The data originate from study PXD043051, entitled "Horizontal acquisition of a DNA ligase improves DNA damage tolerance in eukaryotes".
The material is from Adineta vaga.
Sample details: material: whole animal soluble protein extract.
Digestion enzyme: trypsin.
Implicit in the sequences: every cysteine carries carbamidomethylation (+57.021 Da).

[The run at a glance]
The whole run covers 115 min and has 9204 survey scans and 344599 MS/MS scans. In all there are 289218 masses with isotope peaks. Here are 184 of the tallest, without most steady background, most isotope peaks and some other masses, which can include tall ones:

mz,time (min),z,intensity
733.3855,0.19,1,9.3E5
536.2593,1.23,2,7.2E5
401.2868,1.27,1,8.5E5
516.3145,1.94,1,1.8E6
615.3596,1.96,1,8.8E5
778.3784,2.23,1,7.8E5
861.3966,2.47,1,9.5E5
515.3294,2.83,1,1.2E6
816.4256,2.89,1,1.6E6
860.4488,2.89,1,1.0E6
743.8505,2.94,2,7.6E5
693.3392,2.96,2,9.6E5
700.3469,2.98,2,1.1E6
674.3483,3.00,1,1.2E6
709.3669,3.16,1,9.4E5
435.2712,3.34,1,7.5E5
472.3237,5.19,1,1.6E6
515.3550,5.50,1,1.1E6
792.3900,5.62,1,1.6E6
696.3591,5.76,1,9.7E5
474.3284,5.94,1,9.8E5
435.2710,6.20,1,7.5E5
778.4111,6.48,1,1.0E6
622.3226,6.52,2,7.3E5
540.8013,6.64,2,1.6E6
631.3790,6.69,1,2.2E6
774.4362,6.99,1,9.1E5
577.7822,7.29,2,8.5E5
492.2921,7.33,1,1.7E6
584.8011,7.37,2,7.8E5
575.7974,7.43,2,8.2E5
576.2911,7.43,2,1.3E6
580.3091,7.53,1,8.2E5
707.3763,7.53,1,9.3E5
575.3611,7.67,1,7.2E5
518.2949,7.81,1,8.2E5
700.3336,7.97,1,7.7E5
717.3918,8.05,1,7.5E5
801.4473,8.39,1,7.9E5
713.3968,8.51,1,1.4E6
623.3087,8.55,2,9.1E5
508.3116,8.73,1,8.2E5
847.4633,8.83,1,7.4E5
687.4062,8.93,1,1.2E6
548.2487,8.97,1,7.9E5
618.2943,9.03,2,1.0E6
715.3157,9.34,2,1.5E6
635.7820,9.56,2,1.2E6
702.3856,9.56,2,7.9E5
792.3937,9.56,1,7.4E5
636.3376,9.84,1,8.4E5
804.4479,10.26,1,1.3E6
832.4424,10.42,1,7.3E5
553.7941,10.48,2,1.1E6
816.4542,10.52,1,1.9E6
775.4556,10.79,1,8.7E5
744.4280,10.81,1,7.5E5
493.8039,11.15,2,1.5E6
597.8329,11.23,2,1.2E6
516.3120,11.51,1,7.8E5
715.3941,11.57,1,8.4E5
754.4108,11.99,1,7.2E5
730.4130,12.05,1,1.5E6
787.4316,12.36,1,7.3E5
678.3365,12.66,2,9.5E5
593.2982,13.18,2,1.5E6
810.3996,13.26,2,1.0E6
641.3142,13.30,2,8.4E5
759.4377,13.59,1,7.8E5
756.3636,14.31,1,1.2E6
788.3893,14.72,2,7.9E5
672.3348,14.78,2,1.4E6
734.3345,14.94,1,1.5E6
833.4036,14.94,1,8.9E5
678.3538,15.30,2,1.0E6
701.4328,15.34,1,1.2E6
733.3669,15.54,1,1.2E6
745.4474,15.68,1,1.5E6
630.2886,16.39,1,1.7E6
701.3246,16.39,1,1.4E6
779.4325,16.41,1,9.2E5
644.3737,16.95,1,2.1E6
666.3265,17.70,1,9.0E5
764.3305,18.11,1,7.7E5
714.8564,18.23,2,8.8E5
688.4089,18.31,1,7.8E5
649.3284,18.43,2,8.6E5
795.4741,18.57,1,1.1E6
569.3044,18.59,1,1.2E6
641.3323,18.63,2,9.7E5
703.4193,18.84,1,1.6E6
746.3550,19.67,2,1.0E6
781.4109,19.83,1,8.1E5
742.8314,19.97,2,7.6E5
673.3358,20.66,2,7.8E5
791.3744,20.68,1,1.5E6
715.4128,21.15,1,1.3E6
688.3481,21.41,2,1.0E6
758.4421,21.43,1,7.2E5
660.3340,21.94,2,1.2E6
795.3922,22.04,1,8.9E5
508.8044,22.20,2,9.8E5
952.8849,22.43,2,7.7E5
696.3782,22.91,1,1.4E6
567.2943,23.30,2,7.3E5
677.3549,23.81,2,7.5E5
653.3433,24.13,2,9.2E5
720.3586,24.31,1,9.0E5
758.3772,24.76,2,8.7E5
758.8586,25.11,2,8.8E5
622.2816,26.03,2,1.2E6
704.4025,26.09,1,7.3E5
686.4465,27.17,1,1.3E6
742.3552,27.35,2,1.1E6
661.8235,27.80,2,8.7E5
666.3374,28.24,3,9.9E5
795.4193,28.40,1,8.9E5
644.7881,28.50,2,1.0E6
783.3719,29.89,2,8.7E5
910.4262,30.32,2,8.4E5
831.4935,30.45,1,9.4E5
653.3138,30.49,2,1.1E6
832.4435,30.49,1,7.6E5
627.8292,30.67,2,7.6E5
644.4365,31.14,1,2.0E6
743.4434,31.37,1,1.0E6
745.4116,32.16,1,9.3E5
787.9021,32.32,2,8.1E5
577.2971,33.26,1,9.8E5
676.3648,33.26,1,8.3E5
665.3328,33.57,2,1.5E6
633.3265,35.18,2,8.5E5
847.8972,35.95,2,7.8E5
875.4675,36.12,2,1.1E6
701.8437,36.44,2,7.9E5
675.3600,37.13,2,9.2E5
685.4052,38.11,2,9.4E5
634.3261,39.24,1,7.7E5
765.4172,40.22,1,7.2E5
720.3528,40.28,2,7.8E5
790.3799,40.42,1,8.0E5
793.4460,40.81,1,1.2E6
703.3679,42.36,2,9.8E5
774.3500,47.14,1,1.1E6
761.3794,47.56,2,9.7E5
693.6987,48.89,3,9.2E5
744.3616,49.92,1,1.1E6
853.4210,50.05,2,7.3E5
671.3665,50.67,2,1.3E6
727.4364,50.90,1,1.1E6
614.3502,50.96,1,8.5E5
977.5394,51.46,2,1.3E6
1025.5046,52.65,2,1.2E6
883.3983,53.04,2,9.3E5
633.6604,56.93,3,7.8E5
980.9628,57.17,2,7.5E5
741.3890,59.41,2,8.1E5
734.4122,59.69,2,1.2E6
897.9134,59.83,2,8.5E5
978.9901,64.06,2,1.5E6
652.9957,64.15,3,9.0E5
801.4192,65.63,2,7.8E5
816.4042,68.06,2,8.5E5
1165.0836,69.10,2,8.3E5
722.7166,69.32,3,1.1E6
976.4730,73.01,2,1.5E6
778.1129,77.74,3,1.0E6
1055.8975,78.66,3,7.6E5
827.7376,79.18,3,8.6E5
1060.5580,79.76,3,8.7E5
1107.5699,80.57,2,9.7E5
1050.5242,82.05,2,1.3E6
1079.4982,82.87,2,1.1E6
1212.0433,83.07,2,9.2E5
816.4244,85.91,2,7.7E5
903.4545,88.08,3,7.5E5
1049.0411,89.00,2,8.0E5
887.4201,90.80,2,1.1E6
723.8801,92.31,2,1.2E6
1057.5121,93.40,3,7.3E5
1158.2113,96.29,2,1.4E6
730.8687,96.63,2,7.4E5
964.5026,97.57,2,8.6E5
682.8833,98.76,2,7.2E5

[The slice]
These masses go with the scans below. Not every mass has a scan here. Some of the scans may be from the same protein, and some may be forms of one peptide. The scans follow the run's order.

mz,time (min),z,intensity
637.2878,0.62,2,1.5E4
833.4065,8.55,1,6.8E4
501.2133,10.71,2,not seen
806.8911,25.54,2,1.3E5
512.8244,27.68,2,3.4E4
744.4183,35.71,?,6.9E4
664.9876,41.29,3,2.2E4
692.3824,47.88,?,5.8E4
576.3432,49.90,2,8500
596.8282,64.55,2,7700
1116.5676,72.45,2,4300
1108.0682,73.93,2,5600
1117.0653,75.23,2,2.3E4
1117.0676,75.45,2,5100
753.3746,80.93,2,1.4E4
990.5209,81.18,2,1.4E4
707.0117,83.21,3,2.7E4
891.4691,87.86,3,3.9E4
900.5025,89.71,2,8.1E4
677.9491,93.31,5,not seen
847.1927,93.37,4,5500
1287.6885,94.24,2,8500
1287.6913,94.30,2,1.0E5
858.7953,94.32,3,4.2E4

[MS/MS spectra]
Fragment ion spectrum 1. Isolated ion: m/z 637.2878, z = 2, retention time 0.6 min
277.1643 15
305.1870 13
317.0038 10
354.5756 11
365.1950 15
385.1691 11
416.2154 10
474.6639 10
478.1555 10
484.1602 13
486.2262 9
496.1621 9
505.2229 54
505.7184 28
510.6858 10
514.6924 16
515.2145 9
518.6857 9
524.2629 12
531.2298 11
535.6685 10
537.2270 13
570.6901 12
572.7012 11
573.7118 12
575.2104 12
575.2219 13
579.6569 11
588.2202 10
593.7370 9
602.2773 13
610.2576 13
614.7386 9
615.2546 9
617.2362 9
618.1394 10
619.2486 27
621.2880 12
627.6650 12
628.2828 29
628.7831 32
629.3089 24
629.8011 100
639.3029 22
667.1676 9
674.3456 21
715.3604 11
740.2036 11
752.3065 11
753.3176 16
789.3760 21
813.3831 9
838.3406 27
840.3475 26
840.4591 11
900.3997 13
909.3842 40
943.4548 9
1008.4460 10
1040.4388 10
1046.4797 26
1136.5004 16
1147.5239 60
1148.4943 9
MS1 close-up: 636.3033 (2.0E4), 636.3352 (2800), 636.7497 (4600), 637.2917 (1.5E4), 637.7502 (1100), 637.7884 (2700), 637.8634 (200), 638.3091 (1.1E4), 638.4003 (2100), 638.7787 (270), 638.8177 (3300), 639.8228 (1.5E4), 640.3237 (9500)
Call: HGAVASDSDEASK
Match confidence: 0.99
Ions assigned: {"305.1870": "y3+", "365.1950": "b4+", "416.2154": "y4-H2O+", "619.2486": "y6-NH3+", "628.2828": "parent-H2O++", "628.7831": "parent-NH3++", "838.3406": "y8+", "840.3475": "b9+", "909.3842": "y9+", "1008.4460": "y10+", "1040.4388": "b11+", "1136.5004": "y12+"}

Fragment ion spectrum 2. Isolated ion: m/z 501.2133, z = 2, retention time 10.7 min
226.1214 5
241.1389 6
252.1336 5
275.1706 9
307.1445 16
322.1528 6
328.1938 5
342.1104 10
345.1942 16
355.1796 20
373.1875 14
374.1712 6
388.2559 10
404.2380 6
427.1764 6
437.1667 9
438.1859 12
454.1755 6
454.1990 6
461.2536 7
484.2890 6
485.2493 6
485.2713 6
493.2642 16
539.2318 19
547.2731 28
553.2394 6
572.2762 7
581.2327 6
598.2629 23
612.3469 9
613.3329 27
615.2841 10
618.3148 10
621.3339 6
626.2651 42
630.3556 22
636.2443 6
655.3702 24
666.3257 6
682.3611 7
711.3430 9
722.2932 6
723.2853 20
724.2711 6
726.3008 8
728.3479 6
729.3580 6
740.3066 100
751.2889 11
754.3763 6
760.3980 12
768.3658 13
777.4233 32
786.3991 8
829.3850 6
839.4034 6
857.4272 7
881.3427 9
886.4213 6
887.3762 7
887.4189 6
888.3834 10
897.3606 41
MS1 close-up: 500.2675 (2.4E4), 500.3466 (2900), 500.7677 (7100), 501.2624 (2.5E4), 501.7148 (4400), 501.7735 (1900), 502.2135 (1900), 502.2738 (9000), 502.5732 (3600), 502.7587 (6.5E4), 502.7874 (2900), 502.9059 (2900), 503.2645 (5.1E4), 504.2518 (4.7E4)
Call: NFNSTMCK
Match confidence: 0.99
Ions assigned: {"307.1445": "y2+", "438.1859": "y3+", "539.2318": "y4+", "626.2651": "y5+", "722.2932": "y6-H2O+", "723.2853": "y6-NH3+", "740.3066": "y6+", "887.3762": "y7+"}

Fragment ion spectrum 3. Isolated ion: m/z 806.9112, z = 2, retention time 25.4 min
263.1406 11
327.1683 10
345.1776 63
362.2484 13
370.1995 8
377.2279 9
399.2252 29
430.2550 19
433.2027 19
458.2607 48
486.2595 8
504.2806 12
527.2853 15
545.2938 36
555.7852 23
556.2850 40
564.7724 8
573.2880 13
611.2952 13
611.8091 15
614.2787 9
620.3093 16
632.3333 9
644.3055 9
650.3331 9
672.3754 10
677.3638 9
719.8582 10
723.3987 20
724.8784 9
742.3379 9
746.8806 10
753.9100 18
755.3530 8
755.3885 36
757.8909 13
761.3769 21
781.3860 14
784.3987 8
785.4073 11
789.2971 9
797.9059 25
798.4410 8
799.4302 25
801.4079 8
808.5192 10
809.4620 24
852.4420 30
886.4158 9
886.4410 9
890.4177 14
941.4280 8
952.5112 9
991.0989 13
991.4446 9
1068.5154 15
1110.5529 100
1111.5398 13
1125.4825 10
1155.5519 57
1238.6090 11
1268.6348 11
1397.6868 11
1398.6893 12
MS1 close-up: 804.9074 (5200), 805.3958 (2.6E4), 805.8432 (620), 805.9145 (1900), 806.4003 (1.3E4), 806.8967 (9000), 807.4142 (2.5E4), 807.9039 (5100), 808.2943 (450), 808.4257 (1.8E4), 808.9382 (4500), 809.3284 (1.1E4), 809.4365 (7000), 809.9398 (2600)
Call: SKELSSEEYQATLK
Match confidence: 0.99
Ions assigned: {"327.1683": "b3-H2O+", "345.1776": "b3+", "458.2607": "b4+", "527.2853": "b5-H2O+", "545.2938": "b5+", "632.3333": "b6+", "723.3987": "y6+", "761.3769": "b7+", "797.9059": "parent-H2O++", "852.4420": "y7+", "890.4177": "b8+", "1068.5154": "y9+", "1155.5519": "y10+", "1268.6348": "y11+", "1397.6868": "y12+", "1398.6893": "y12+ isotope"}

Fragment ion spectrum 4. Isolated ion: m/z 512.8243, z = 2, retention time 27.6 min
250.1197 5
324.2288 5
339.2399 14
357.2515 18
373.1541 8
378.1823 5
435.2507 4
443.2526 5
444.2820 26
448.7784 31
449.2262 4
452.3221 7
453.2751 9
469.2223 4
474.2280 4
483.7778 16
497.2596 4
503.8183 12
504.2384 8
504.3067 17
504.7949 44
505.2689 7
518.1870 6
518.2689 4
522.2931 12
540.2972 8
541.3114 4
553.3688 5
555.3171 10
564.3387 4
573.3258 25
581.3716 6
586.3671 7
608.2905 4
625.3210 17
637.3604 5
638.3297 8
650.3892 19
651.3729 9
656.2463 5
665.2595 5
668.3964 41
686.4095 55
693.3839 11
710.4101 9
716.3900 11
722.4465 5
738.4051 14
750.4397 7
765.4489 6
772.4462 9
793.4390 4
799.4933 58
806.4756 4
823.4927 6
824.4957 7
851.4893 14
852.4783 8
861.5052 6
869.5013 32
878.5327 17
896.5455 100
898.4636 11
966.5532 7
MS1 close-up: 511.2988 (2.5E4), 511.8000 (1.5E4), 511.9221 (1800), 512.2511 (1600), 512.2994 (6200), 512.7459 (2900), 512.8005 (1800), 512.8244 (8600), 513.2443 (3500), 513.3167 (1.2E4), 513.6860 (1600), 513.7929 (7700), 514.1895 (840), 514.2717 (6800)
Call: KPIIESPLK
Match confidence: 0.99
Ions assigned: {"324.2288": "int PII", "339.2399": "b3+", "357.2515": "y3+", "443.2526": "int IIES", "444.2820": "y4+", "448.7784": "y8++", "452.3221": "b4+", "503.8183": "parent-H2O++", "504.3067": "parent-NH3++", "553.3688": "a5+", "555.3171": "y5-H2O+", "564.3387": "b5-NH3+", "573.3258": "y5+", "581.3716": "b5+", "637.3604": "int PIIESP", "650.3892": "b6-H2O+", "651.3729": "b6-NH3+", "668.3964": "b6+", "686.4095": "y6+", "765.4489": "b7+", "799.4933": "y7+", "861.5052": "b8-NH3+", "878.5327": "b8+", "896.5455": "y8+"}

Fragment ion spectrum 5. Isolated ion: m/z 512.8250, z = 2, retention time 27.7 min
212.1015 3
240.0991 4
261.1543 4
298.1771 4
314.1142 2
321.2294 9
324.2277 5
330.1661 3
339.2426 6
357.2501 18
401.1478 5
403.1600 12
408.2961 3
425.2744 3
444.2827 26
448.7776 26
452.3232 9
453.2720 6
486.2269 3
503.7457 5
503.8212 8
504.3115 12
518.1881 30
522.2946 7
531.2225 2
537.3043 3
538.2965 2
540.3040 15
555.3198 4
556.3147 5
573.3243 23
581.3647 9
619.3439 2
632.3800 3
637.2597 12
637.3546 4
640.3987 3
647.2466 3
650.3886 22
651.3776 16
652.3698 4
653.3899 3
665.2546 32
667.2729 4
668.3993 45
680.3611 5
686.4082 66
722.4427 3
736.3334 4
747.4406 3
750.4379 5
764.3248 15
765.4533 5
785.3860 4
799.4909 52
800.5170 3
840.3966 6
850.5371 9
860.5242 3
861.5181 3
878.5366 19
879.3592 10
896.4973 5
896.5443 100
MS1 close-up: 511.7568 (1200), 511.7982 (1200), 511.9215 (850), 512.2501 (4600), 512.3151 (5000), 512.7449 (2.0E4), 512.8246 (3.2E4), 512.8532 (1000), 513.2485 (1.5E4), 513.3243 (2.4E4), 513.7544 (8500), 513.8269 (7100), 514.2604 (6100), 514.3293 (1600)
The same precursor as scan 4 and at about the same time. Shared peaks include scan 4's b8+, y3+, y4+, y5+, y6+, y7+, y8+ and y8++.
Call: KPIIESPLK
Match confidence: 0.99
Ions assigned: {"298.1771": "int SPL", "321.2294": "b3-H2O+", "324.2277": "int PII", "330.1661": "int IES", "339.2426": "b3+", "357.2501": "y3+", "444.2827": "y4+", "448.7776": "y8++", "452.3232": "b4+", "453.2720": "int PIIE", "503.8212": "parent-H2O++", "504.3115": "parent-NH3++", "540.3040": "int PIIES", "555.3198": "y5-H2O+", "573.3243": "y5+", "581.3647": "b5+", "637.3546": "int PIIESP", "650.3886": "b6-H2O+", "651.3776": "b6-NH3+", "668.3993": "b6+", "686.4082": "y6+", "747.4406": "b7-H2O+", "765.4533": "b7+", "799.4909": "y7+", "850.5371": "a8+", "860.5242": "b8-H2O+", "861.5181": "b8-NH3+", "878.5366": "b8+", "896.5443": "y8+"}

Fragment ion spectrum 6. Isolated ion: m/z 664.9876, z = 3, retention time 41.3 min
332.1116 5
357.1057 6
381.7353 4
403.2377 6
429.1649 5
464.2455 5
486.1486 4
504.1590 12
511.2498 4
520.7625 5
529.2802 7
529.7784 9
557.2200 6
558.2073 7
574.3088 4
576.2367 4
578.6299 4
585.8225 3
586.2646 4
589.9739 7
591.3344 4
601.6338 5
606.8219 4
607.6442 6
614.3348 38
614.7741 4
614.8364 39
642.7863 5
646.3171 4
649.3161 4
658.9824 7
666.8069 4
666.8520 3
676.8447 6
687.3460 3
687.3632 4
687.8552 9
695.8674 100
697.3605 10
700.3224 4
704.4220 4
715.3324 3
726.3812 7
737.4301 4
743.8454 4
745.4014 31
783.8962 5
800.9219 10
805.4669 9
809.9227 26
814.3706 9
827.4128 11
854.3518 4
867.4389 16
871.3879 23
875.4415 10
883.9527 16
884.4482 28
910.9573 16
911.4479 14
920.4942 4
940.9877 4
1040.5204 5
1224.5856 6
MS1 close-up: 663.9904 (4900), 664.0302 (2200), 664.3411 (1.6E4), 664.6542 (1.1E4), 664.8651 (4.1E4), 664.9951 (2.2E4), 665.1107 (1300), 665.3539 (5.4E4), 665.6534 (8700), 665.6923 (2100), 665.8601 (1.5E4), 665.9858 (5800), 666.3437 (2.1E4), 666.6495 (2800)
Call: GDSDEVYGLHDTIYRPR
Match confidence: 0.99
Ions assigned: {"332.1116": "int SDE", "357.1057": "b4-H2O+", "403.2377": "y6++", "486.1486": "b5-H2O+", "504.1590": "b5+", "520.7625": "y8-NH3++", "529.2802": "y8++", "529.7784": "y8++ isotope", "574.3088": "y4-NH3+", "578.6299": "y14+++", "585.8225": "y9++", "591.3344": "y4+", "614.3348": "y10++", "614.8364": "y10++ isotope", "658.9824": "parent-H2O+++", "687.3460": "y11-NH3++", "695.8674": "y11++", "704.4220": "y5+", "745.4014": "y12++", "800.9219": "y13-H2O++", "805.4669": "y6+", "809.9227": "y13++", "867.4389": "y14++", "910.9573": "y15++", "920.4942": "y7+", "1040.5204": "y8-NH3+"}

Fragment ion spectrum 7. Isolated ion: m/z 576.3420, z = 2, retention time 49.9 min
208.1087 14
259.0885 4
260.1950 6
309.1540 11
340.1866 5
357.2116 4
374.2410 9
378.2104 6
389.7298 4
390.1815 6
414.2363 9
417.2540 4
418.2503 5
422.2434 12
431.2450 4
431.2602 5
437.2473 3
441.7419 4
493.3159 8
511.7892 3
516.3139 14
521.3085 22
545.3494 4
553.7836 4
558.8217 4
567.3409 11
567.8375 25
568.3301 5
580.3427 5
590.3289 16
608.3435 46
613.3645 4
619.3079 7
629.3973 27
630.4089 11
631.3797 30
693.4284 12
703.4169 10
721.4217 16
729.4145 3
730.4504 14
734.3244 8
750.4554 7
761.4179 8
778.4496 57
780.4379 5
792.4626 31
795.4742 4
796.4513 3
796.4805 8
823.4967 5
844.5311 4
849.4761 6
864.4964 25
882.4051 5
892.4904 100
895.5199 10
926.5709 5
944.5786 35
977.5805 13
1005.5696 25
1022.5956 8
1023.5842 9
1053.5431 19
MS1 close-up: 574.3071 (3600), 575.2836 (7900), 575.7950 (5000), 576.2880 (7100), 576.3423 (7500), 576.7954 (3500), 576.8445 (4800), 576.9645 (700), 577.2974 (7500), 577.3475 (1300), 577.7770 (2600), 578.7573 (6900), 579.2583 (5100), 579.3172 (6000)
Call: not identified

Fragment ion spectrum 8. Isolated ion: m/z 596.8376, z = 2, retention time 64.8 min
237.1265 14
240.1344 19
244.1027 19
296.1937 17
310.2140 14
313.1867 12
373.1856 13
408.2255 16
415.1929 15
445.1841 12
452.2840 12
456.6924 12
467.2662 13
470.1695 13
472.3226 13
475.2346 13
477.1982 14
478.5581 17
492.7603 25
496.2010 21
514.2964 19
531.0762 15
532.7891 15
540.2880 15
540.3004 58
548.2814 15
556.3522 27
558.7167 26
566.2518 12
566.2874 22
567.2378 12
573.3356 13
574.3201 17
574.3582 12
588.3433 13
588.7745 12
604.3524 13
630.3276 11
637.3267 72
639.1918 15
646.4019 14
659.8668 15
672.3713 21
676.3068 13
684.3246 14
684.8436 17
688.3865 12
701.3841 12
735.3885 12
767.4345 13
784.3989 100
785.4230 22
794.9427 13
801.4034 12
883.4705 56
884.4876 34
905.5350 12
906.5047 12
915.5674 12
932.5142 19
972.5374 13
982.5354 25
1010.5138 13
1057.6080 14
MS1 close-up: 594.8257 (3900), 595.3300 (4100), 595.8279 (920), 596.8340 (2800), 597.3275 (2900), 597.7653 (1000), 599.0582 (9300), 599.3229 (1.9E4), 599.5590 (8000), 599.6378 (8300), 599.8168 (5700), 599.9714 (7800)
Call: LPVVFASAFNK
Match confidence: 0.99
Ions assigned: {"310.2140": "b3+", "408.2255": "y3+", "540.3004": "y10++", "548.2814": "y5-H2O+", "556.3522": "b5+", "566.2874": "y5+", "637.3267": "y6+", "767.4345": "b8-H2O+", "784.3989": "y7+", "883.4705": "y8+", "932.5142": "b9+", "982.5354": "y9+"}

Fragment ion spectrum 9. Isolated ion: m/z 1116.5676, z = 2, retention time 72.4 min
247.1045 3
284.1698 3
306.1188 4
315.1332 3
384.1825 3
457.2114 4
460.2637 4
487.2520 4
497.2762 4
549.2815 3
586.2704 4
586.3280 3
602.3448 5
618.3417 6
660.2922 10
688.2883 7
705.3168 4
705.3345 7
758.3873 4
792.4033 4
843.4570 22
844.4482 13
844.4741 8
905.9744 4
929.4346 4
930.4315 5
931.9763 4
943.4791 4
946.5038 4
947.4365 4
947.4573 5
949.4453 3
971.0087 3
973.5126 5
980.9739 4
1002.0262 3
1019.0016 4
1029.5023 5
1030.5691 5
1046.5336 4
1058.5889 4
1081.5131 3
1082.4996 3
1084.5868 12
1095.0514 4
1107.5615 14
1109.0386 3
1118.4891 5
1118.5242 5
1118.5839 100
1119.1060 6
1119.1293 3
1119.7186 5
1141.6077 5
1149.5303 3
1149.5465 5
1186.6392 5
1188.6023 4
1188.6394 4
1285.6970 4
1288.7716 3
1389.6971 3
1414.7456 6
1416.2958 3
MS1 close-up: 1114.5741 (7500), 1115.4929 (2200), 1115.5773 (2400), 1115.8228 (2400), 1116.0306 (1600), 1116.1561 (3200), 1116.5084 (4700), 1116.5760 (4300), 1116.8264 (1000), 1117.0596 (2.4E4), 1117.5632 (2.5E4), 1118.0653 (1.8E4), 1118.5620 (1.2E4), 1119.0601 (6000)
Call: QYLNGELEVELTPQGTLAEK
Match confidence: 0.90
Ions assigned: {"618.3417": "y6+", "688.2883": "b6-NH3+", "705.3168": "b6+", "843.4570": "y8+", "905.9744": "y17-NH3++", "929.4346": "b8-H2O+", "930.4315": "b8-NH3+", "947.4365": "b8+", "971.0087": "y18++", "1029.5023": "b9-NH3+", "1046.5336": "b9+", "1107.5615": "parent-H2O++", "1186.6392": "y11+", "1285.6970": "y12+", "1389.6971": "b12+", "1414.7456": "y13+"}

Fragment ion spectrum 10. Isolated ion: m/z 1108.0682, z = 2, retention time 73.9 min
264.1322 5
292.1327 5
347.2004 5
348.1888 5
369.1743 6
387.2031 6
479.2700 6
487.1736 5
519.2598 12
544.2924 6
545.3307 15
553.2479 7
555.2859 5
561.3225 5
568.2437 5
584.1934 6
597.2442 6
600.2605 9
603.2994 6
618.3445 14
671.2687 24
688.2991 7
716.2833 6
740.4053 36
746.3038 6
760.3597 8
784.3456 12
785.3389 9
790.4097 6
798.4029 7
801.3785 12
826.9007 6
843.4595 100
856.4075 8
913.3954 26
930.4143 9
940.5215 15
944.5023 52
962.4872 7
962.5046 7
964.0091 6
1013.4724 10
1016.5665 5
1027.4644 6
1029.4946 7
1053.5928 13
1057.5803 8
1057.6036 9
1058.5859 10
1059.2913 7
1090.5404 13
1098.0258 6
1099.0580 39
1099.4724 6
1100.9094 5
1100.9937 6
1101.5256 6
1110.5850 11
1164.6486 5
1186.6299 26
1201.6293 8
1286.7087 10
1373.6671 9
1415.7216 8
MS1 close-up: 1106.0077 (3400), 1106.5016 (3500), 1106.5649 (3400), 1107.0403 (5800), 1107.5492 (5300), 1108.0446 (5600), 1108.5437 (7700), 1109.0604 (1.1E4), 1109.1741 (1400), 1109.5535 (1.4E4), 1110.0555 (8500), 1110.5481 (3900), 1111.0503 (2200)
Against scan 9, this peptide measures about 17.00 Da lighter. Recurring here: scan 9's y6+, y8+ and y11+.
Call: (pyro)-QYLNGELEVELTPQGTLAEK
Match confidence: 0.90
Ions assigned: {"544.2924": "y5-NH3+", "561.3225": "y5+", "618.3445": "y6+", "671.2687": "b6-NH3+", "688.2991": "b6+", "784.3456": "b7-NH3+", "801.3785": "b7+", "843.4595": "y8+", "913.3954": "b8-NH3+", "930.4143": "b8+", "944.5023": "y9+", "962.5046": "y18-NH3++", "1029.4946": "b9+", "1057.5803": "y10+", "1058.5859": "y10+ isotope", "1099.0580": "parent-H2O++", "1186.6299": "y11+"}

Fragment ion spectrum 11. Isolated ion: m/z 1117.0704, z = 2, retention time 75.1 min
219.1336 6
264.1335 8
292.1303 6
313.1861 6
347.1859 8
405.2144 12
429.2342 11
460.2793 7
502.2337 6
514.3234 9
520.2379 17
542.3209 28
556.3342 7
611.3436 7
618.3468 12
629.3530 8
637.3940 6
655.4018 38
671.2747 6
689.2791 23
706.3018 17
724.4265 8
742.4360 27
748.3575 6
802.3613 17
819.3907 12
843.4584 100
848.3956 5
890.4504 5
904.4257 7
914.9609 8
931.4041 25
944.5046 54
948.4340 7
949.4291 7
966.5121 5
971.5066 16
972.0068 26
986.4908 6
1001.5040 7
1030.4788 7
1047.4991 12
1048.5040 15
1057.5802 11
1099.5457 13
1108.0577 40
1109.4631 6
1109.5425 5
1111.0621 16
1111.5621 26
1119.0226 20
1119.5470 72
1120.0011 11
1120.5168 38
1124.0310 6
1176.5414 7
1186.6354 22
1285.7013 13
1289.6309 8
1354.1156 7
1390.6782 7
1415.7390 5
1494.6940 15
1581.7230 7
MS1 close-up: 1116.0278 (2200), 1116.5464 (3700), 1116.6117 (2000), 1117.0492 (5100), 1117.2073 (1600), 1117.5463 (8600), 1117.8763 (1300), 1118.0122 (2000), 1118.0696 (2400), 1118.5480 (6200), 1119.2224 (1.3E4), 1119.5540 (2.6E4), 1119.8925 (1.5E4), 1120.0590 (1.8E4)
Against scan 9, the neutral mass is about 1.01 Da heavier. The peaks in common include that scan's y6+, y8+, y11+ and y12+. Shifted by that mass, divided by the ion's charge: scan 9's b8+ to 948.4340, b12+ to 1390.6782, y18++ to 971.5066.
Call: QYLN(deam)GELEVELTPQGTLAEK
Match confidence: 0.99
Ions assigned: {"264.1335": "a2+", "292.1303": "b2+", "405.2144": "b3+", "460.2793": "y4+", "502.2337": "b4-H2O+", "520.2379": "b4+", "618.3468": "y6+", "689.2791": "b6-NH3+", "706.3018": "b6+", "802.3613": "b7-NH3+", "819.3907": "b7+", "843.4584": "y8+", "914.9609": "y17++", "931.4041": "b8-NH3+", "944.5046": "y9+", "948.4340": "b8+", "949.4291": "b8+ isotope", "971.5066": "y18++", "972.0068": "y18++ isotope", "1030.4788": "b9-NH3+", "1047.4991": "b9+", "1048.5040": "b9+ isotope", "1057.5802": "y10+", "1108.0577": "parent-H2O++", "1176.5414": "b10+", "1186.6354": "y11+", "1285.7013": "y12+", "1289.6309": "b11+", "1390.6782": "b12+"}

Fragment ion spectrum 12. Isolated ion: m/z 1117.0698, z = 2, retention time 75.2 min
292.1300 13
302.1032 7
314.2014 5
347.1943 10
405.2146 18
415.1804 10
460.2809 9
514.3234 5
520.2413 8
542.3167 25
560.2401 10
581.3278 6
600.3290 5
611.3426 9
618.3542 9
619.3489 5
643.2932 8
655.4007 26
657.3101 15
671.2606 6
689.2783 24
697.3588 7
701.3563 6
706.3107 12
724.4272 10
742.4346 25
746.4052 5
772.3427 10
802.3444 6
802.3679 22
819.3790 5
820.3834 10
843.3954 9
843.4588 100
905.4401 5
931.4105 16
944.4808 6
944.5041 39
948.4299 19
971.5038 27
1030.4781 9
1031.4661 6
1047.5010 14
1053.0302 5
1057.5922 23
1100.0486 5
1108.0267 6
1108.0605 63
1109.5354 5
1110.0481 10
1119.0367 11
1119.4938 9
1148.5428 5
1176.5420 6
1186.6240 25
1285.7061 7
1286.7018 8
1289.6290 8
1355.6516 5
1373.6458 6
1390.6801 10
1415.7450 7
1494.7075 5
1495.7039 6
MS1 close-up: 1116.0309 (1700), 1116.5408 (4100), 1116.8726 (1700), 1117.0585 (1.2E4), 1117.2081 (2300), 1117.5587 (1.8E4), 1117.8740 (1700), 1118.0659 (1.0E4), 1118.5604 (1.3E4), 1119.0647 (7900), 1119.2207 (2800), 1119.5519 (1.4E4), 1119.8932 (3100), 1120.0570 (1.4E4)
The same precursor as scan 11 and at about the same time. The peaks in common include scan 11's y4+, y6+, y8+, y9+, y10+, y11+, y12+ and y18++.
Call: QYLN(deam)GELEVELTPQGTLAEK
Match confidence: 0.99
Ions assigned: {"292.1300": "b2+", "347.1943": "y3+", "405.2146": "b3+", "415.1804": "int LN(deam)GE", "460.2809": "y4+", "520.2413": "b4+", "560.2401": "b5-NH3+", "600.3290": "y6-H2O+", "618.3542": "y6+", "689.2783": "b6-NH3+", "706.3107": "b6+", "746.4052": "y7+", "802.3679": "b7-NH3+", "819.3790": "b7+", "843.4588": "y8+", "931.4105": "b8-NH3+", "944.5041": "y9+", "948.4299": "b8+", "971.5038": "y18++", "1030.4781": "b9-NH3+", "1047.5010": "b9+", "1053.0302": "y19++", "1057.5922": "y10+", "1108.0605": "parent-H2O++", "1148.5428": "a10+", "1176.5420": "b10+", "1186.6240": "y11+", "1285.7061": "y12+", "1286.7018": "y12+ isotope", "1289.6290": "b11+", "1373.6458": "b12-NH3+", "1390.6801": "b12+"}

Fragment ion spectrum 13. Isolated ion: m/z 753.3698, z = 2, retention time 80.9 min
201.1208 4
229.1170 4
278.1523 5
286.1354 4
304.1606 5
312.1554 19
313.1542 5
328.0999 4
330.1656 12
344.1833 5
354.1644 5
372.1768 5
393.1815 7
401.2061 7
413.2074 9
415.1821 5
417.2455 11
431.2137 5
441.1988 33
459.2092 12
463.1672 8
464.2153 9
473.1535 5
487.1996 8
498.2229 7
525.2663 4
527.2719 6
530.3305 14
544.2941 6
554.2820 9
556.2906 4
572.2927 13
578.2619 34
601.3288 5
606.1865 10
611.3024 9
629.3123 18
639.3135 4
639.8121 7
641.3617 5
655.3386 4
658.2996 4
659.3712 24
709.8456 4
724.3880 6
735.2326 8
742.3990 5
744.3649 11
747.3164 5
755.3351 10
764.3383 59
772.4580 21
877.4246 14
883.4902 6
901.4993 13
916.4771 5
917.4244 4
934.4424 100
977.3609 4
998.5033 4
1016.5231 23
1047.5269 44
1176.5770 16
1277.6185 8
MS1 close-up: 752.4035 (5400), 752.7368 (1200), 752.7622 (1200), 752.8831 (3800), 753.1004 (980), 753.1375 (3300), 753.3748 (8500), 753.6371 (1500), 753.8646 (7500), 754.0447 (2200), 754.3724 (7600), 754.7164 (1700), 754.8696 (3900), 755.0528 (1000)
Call: DLTELGLWNADMK
Match confidence: 0.75
Not ruled out: something else 0.25
Ions assigned: {"201.1208": "a2+", "229.1170": "b2+", "278.1523": "y2+", "312.1554": "b3-H2O+", "330.1656": "b3+", "344.1833": "int LTE", "393.1815": "y3+", "401.2061": "int TELG", "431.2137": "a4+", "441.1988": "b4-H2O+", "459.2092": "b4+", "464.2153": "y4+", "544.2941": "a5+", "554.2820": "b5-H2O+", "572.2927": "b5+", "578.2619": "y5+", "611.3024": "b6-H2O+", "629.3123": "b6+", "639.3135": "y11++", "724.3880": "b7-H2O+", "742.3990": "b7+", "744.3649": "parent-H2O++", "747.3164": "y6-NH3+", "764.3383": "y6+", "877.4246": "y7+", "917.4244": "y8-NH3+", "934.4424": "y8+", "1047.5269": "y9+", "1176.5770": "y10+", "1277.6185": "y11+"}

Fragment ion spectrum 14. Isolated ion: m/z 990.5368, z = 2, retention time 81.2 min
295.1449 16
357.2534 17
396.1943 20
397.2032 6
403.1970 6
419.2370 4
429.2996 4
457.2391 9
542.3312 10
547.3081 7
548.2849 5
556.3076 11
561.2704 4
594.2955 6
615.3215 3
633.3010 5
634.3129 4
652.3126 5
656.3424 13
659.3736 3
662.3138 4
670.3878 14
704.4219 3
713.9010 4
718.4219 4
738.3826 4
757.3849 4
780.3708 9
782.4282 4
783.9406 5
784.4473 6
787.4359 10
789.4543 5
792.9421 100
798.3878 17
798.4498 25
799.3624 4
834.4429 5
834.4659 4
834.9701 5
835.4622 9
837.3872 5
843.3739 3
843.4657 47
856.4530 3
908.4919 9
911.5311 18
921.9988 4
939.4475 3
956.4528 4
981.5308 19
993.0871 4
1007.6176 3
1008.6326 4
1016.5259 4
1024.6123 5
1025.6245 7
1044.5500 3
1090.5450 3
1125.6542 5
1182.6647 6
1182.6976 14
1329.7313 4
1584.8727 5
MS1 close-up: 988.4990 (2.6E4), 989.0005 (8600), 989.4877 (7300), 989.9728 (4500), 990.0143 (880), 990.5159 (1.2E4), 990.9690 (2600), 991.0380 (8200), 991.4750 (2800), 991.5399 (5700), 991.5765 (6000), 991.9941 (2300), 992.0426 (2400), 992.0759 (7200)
Call: FFTPTGFGTLIQQGGAPIK
Match confidence: 0.99
Ions assigned: {"295.1449": "b2+", "357.2534": "y3+", "396.1943": "b3+", "403.1970": "int PTGF", "542.3312": "y6+", "561.2704": "int PTGFGT", "594.2955": "b5+", "633.3010": "b6-H2O+", "670.3878": "y7+", "780.3708": "b7-H2O+", "783.9406": "y16-H2O++", "784.4473": "y16-H2O++ isotope", "792.9421": "y16++", "798.3878": "b7+", "798.4498": "y8+", "834.4659": "y17-H2O++", "834.9701": "y17-H2O++ isotope", "837.3872": "b8-H2O+", "843.4657": "y17++", "908.4919": "y18-NH3++", "911.5311": "y9+", "956.4528": "b9+", "981.5308": "parent-H2O++", "1024.6123": "y10+", "1125.6542": "y11+", "1182.6976": "y12+", "1584.8727": "y16+"}

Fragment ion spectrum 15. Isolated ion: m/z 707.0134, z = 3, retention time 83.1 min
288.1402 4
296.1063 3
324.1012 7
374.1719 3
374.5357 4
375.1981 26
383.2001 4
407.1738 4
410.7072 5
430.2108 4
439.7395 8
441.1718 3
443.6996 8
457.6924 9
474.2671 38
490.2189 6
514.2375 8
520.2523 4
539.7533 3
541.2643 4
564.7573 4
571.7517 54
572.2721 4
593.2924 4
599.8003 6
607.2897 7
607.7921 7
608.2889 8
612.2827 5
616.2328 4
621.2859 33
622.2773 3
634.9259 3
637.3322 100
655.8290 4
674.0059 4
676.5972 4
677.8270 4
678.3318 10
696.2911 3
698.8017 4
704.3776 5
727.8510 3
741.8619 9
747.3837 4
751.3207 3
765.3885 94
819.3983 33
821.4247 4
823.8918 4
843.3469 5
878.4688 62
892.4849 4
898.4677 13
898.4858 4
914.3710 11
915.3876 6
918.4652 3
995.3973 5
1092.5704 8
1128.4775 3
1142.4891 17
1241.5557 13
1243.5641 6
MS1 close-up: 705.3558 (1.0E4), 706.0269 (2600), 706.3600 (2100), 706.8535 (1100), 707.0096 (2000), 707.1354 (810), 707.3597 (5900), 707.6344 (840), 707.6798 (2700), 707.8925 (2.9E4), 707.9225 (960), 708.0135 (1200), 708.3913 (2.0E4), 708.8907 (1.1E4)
Call: unidentified

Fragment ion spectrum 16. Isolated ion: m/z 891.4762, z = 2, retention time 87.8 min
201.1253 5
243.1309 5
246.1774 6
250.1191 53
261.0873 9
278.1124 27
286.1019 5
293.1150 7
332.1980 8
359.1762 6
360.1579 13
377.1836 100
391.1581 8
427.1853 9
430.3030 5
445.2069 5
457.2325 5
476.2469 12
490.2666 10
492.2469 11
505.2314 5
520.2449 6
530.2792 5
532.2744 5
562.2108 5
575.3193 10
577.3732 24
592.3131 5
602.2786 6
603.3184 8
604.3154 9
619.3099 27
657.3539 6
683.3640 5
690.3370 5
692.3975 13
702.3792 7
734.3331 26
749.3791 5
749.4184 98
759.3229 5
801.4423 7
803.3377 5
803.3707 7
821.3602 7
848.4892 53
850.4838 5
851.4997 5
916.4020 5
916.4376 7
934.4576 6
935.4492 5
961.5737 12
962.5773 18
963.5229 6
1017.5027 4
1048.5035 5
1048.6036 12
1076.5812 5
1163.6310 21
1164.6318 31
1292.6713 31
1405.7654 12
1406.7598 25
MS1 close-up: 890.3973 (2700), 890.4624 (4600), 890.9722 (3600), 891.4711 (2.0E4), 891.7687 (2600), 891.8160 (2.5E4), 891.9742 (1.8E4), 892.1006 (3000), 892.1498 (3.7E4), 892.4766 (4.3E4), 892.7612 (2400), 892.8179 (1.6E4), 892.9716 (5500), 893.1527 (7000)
Call: Q(deam)YVLEDAIVGDFALVK as its M+1 isotope
Match confidence: 0.75
Not ruled out: something else 0.25
Ions assigned: {"246.1774": "y2+", "293.1150": "b2+", "332.1980": "int FAL", "430.3030": "y4+", "457.2325": "int VLED", "577.3732": "y5+", "692.3975": "y6+", "749.4184": "y7+", "803.3377": "b7-NH3+", "848.4892": "y8+", "916.4376": "b8-NH3+", "961.5737": "y9+", "962.5773": "y9+ isotope"}

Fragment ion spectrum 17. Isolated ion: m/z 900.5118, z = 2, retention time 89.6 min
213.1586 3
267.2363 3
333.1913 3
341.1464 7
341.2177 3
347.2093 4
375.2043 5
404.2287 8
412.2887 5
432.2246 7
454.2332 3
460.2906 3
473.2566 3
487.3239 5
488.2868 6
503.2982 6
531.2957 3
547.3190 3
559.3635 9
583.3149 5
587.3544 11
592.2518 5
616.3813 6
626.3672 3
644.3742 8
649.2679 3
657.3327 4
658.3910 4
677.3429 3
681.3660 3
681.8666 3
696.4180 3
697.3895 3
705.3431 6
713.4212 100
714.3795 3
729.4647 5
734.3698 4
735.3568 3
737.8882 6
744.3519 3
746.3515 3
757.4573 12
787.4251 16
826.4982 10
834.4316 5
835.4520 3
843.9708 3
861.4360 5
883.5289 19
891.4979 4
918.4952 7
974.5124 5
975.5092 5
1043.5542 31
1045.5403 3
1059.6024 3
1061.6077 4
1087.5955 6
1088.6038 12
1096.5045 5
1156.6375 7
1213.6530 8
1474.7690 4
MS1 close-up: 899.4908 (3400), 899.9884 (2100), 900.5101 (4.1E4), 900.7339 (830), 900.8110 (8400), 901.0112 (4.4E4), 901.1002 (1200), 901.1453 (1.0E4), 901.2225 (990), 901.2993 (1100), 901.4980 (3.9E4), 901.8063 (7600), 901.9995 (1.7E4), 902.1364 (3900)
Call: LLVGGFGLCGIPENLIK
Match confidence: 0.99
Ions assigned: {"213.1586": "int LV", "341.1464": "int PEN", "341.2177": "int NLI", "375.2043": "int GFGL", "487.3239": "y4+", "559.3635": "a6+", "587.3544": "b6+", "616.3813": "a7+", "626.3672": "b7-H2O+", "644.3742": "b7+", "713.4212": "y6+", "729.4647": "a8+", "737.8882": "y14++", "757.4573": "b8+", "787.4251": "y15++", "826.4982": "y7+", "835.4520": "y16-NH3++", "843.9708": "y16++", "883.5289": "y8+", "891.4979": "parent-H2O++", "974.5124": "b10+", "975.5092": "b10+ isotope", "1043.5542": "y9+", "1059.6024": "a11+", "1087.5955": "b11+", "1156.6375": "y10+", "1213.6530": "y11+", "1474.7690": "y14+"}

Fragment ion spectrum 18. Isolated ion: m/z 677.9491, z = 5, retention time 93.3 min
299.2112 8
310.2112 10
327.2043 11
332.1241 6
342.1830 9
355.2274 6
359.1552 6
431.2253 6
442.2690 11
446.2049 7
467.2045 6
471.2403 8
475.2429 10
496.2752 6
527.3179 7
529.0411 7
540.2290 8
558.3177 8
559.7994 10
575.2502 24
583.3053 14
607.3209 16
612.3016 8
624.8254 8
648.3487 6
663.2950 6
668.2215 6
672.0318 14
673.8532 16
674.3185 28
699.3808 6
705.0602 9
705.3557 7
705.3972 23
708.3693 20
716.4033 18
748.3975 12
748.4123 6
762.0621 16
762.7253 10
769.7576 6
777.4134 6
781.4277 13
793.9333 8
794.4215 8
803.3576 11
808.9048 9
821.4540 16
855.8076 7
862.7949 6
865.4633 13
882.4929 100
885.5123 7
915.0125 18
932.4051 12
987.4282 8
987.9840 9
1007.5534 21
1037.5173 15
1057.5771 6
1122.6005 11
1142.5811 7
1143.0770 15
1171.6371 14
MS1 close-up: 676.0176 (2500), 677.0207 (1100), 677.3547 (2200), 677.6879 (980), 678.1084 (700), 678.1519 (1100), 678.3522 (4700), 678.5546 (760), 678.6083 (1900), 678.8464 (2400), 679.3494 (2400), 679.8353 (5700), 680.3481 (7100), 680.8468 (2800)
Call: CTIAEVEEIVEVGELKPDEIHIPNIFVHR
Match confidence: 0.90
Ions assigned: {"446.2049": "b4+", "558.3177": "y4+", "575.2502": "b5+", "672.0318": "y17+++", "674.3185": "b6+", "705.0602": "y18+++", "705.3557": "int PDEIHI", "705.3972": "y18+++ isotope", "793.9333": "y13++", "803.3576": "b7+", "865.4633": "y7-NH3+", "882.4929": "y7+", "932.4051": "b8+", "1007.5534": "y17++"}

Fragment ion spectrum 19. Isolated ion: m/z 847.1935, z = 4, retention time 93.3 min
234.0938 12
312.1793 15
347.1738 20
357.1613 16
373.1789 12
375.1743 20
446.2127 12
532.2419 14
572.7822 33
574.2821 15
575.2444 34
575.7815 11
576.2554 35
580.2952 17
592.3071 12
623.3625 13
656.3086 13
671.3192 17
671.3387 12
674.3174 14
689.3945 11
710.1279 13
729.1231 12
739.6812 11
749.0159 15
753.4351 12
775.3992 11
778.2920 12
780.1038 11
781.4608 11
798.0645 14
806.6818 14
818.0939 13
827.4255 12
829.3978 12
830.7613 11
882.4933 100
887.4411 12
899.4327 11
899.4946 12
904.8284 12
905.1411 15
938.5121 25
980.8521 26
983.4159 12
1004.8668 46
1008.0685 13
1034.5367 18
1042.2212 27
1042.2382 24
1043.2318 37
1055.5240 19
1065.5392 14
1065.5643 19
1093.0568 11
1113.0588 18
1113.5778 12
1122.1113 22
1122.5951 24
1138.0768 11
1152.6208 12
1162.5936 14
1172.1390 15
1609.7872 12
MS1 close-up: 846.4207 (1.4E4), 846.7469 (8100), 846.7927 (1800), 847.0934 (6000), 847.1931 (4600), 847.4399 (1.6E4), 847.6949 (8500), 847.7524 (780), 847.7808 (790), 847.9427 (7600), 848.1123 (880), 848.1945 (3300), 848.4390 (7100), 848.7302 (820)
Same neutral mass as scan 18, in a different charge state and at about the same time. Recurring here: scan 18's b4+, b5+, b6+ and y7+.
Call: CTIAEVEEIVEVGELKPDEIHIPNIFVHR
Match confidence: 0.90
Ions assigned: {"234.0938": "a2+", "312.1793": "y2+", "347.1738": "a3+", "357.1613": "b3-H2O+", "375.1743": "b3+", "446.2127": "b4+", "575.2444": "b5+", "623.3625": "y10++", "656.3086": "b6-H2O+", "674.3174": "b6+", "882.4933": "y7+", "904.8284": "y23+++", "980.8521": "y25+++", "1042.2212": "y27+++"}

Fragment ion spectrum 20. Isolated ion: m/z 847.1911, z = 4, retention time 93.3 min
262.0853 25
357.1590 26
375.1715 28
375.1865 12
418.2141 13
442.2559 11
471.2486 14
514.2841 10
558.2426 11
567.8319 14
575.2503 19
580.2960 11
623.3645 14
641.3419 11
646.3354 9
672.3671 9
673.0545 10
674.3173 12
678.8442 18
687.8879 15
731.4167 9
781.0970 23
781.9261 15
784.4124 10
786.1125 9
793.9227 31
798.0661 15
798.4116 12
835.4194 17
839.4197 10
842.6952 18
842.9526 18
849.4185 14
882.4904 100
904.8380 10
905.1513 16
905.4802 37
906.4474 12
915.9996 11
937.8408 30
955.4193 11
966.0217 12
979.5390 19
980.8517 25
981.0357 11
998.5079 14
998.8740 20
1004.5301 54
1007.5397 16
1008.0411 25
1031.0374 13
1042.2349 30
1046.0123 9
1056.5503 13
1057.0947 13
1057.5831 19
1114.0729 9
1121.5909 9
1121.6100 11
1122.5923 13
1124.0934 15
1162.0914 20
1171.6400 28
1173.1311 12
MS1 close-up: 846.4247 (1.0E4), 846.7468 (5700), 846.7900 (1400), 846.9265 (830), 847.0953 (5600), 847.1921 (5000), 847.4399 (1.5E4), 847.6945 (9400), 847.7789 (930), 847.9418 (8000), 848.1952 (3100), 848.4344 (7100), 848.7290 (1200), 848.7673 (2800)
Same precursor as scan 19 and at about the same time. Recurring here: that scan's b3+, b5+, b6+, y7+, y10++, y25+++ and y27+++.
Call: CTIAEVEEIVEVGELKPDEIHIPNIFVHR
Match confidence: 0.90
Ions assigned: {"262.0853": "b2+", "357.1590": "b3-H2O+", "375.1715": "b3+", "471.2486": "int VEEI", "575.2503": "b5+", "623.3645": "y10++", "674.3173": "b6+", "687.8879": "y11++", "781.0970": "y20+++", "781.9261": "y27++++", "793.9227": "y13++", "835.4194": "b22+++", "842.6952": "parent-H2O++++", "842.9526": "parent-H2O++++ isotope", "882.4904": "y7+", "937.8408": "y24+++", "980.8517": "y25+++", "1004.5301": "y26+++", "1007.5397": "y17++", "1008.0411": "y17++ isotope", "1042.2349": "y27+++", "1057.0947": "y18++", "1121.6100": "y19++"}

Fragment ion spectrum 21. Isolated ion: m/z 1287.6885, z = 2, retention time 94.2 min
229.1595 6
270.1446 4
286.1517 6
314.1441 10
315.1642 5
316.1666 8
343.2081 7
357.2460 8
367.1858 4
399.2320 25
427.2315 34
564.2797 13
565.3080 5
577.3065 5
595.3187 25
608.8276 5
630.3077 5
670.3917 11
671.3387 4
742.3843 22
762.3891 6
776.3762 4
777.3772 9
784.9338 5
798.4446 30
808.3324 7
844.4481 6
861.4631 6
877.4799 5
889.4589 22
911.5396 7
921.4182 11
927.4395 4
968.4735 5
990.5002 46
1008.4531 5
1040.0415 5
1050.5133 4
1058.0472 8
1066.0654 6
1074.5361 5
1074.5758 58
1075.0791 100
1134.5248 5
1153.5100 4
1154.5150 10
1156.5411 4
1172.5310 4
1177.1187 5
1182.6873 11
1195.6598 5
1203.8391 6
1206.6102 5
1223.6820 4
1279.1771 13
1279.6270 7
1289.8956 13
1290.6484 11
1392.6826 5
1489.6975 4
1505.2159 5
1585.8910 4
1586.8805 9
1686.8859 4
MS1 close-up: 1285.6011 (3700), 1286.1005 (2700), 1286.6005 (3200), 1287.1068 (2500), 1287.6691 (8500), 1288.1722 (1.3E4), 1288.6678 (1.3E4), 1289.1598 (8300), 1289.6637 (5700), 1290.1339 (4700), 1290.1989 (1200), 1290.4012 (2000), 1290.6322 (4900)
Relative to scan 14, the neutral mass is about 594.30 Da heavier. Shared peaks include that scan's y3+, y7+, y8+, y9+ and y12+. Shifted by that mass: scan 14's b2+ to 889.4589 (b10+ here), b3+ to 990.5002 (b11+ here), b7+ to 1392.6826 (b15+ here).
Call: AGGAGIPAFFTPTGFGTLIQQGGAPIK
Match confidence: 0.90
Ions assigned: {"286.1517": "a5+", "314.1441": "b5+", "316.1666": "int PAF", "357.2460": "y3+", "399.2320": "a6+", "427.2315": "b6+", "564.2797": "int PAFFT", "577.3065": "b8-H2O+", "595.3187": "b8+", "670.3917": "y7+", "742.3843": "b9+", "798.4446": "y8+", "861.4631": "a10+", "889.4589": "b10+", "911.5396": "y9+", "990.5002": "b11+", "1066.0654": "y21-NH3++", "1074.5758": "y21++", "1075.0791": "y21++ isotope", "1182.6873": "y12+", "1223.6820": "y25++", "1279.1771": "parent-NH3++", "1392.6826": "b15+"}

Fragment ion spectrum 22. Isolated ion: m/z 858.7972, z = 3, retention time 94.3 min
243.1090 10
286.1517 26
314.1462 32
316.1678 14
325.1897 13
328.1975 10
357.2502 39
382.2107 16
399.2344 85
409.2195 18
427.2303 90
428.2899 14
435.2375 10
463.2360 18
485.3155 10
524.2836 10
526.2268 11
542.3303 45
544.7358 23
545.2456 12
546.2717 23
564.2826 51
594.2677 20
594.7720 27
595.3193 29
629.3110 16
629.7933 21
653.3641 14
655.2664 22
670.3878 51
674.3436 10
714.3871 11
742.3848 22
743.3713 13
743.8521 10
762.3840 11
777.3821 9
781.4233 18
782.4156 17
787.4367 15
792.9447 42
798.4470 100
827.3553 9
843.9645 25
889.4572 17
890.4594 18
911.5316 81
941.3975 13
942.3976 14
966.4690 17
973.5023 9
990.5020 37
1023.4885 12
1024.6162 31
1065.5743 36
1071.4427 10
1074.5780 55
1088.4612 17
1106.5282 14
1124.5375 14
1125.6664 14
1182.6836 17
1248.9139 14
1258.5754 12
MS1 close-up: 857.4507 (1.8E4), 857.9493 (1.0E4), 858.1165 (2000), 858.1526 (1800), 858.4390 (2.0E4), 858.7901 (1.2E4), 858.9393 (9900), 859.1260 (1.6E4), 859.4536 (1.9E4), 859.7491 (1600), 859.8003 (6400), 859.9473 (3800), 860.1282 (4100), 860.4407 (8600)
Same neutral mass as scan 21, in a different charge state and at about the same time. The peaks in common include scan 21's b10+, b11+, y3+, y7+, y8+, y9+, y12+ and y21++.
Call: AGGAGIPAFFTPTGFGTLIQQGGAPIK
Match confidence: 0.99
Ions assigned: {"243.1090": "int QGG", "286.1517": "a5+", "314.1462": "b5+", "316.1678": "int PAF", "357.2502": "y3+", "399.2344": "a6+", "409.2195": "b6-H2O+", "427.2303": "b6+", "428.2899": "y4+", "463.2360": "int PAFF", "524.2836": "b7+", "542.3303": "y6+", "564.2826": "int PAFFT", "595.3193": "b8+", "653.3641": "y7-NH3+", "670.3878": "y7+", "742.3848": "b9+", "781.4233": "y8-NH3+", "792.9447": "y16++", "798.4470": "y8+", "889.4572": "b10+", "890.4594": "b10+ isotope", "911.5316": "y9+", "990.5020": "b11+", "1024.6162": "y10+", "1065.5743": "y21-H2O++", "1074.5780": "y21++", "1125.6664": "y11+", "1182.6836": "y12+"}

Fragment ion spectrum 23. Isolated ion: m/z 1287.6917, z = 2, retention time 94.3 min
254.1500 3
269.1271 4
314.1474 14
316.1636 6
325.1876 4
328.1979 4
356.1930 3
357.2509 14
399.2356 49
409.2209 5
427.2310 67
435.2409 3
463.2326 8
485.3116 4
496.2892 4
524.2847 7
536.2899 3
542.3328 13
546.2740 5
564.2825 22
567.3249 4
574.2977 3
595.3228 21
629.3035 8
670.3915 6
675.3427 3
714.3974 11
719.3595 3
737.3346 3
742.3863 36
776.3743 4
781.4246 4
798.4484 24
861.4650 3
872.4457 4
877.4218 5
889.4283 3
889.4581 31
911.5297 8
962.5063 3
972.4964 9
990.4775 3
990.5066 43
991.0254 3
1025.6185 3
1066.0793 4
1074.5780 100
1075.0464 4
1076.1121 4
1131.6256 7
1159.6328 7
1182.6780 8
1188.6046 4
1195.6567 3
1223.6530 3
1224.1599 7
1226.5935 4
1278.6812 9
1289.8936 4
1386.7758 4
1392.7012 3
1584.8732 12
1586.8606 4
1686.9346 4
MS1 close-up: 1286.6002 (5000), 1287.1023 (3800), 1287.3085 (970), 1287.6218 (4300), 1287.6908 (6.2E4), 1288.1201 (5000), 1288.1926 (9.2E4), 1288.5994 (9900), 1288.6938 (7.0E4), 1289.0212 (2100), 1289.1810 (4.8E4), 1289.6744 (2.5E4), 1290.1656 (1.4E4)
Same neutral mass as scan 22, in a different charge state and at about the same time. Recurring here: scan 22's b11+, y3+, y6+, y7+, y8+, y9+, y12+ and y21++.
Call: AGGAGIPAFFTPTGFGTLIQQGGAPIK
Match confidence: 0.99
Ions assigned: {"314.1474": "b5+", "316.1636": "int PAF", "357.2509": "y3+", "399.2356": "a6+", "409.2209": "b6-H2O+", "427.2310": "b6+", "463.2326": "int PAFF", "485.3116": "y5+", "496.2892": "a7+", "524.2847": "b7+", "542.3328": "y6+", "564.2825": "int PAFFT", "567.3249": "a8+", "595.3228": "b8+", "670.3915": "y7+", "714.3974": "a9+", "742.3863": "b9+", "781.4246": "y8-NH3+", "798.4484": "y8+", "861.4650": "a10+", "889.4581": "b10+", "911.5297": "y9+", "962.5063": "a11+", "972.4964": "b11-H2O+", "990.5066": "b11+", "1066.0793": "y21-NH3++", "1074.5780": "y21++", "1159.6328": "y23++", "1182.6780": "y12+", "1188.6046": "b13+", "1223.6530": "y25++", "1224.1599": "y25++ isotope", "1278.6812": "parent-H2O++", "1386.7758": "y14+", "1392.7012": "b15+", "1584.8732": "y16+"}

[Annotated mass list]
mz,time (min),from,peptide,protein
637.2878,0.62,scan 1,HGAVASDSDEASK,Uncharacterized protein (A0A814HFH4)
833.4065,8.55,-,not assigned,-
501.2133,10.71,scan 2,NFNSTMCK,a variant or close relative of Succinyl-CoA:3-ketoacid-coenzyme A transferase (A0A813UJN3)
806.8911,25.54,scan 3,SKELSSEEYQATLK,Mitogen-activated protein kinase kinase kinase (A0A814KTS6)
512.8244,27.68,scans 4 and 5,KPIIESPLK,a variant or close relative of Succinyl-CoA:3-ketoacid-coenzyme A transferase (A0A813UJN3)
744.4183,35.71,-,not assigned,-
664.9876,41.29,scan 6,GDSDEVYGLHDTIYRPR,Uncharacterized protein (A0A814HFH4)
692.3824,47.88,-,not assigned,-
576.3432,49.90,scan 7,not assigned,-
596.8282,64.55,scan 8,LPVVFASAFNK,Mitogen-activated protein kinase kinase kinase (A0A814KTS6)
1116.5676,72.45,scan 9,QYLNGELEVELTPQGTLAEK,Succinyl-CoA:3-ketoacid-coenzyme A transferase (A0A813UJN3)
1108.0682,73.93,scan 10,(pyro)-QYLNGELEVELTPQGTLAEK,Succinyl-CoA:3-ketoacid-coenzyme A transferase (A0A813UJN3)
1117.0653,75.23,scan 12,QYLN(deam)GELEVELTPQGTLAEK,Succinyl-CoA:3-ketoacid-coenzyme A transferase (A0A813UJN3)
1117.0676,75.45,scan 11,QYLN(deam)GELEVELTPQGTLAEK,Succinyl-CoA:3-ketoacid-coenzyme A transferase (A0A813UJN3)
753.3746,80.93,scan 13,DLTELGLWNADMK (uncertain),-
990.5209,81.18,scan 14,FFTPTGFGTLIQQGGAPIK,Succinyl-CoA:3-ketoacid-coenzyme A transferase (A0A813UJN3)
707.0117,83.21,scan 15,not assigned,-
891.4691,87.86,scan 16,Q(deam)YVLEDAIVGDFALVK as its M+1 isotope (uncertain),"a variant or close relative of Succinyl-CoA:3-ketoacid-coenzyme A transferase (A0A813UJN3), if the peptide is right"
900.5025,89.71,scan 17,LLVGGFGLCGIPENLIK,Succinyl-CoA:3-ketoacid-coenzyme A transferase (A0A813UJN3)
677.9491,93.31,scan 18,CTIAEVEEIVEVGELKPDEIHIPNIFVHR,Succinyl-CoA:3-ketoacid-coenzyme A transferase (A0A813UJN3)
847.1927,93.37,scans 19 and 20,CTIAEVEEIVEVGELKPDEIHIPNIFVHR,Succinyl-CoA:3-ketoacid-coenzyme A transferase (A0A813UJN3)
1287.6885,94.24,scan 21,AGGAGIPAFFTPTGFGTLIQQGGAPIK,Succinyl-CoA:3-ketoacid-coenzyme A transferase (A0A813UJN3)
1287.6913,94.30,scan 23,AGGAGIPAFFTPTGFGTLIQQGGAPIK,Succinyl-CoA:3-ketoacid-coenzyme A transferase (A0A813UJN3)
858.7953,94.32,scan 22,AGGAGIPAFFTPTGFGTLIQQGGAPIK,Succinyl-CoA:3-ketoacid-coenzyme A transferase (A0A813UJN3)

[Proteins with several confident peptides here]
- Scans 1 and 6: 2 peptides of Uncharacterized protein (EDS130_LOCUS15290, A0A814HFH4, Adineta ricciae). These scans cover residues 75-87 and 236-252 of its 654 residues.
- Scans 2, 4, 5, 9, 10, 11, 12, 14, 17, 18, 19, 20, 21, 22 and 23: 7 peptides of Succinyl-CoA:3-ketoacid-coenzyme A transferase (EDS130_LOCUS6021, A0A813UJN3, Adineta ricciae) or of its close relatives. Scan 16 may belong here too.
- Scans 3 and 8: 2 peptides of Mitogen-activated protein kinase kinase kinase (EDS130_LOCUS17664, A0A814KTS6, Adineta ricciae). These scans cover residues 515-525 and 738-751 of its 1234 residues.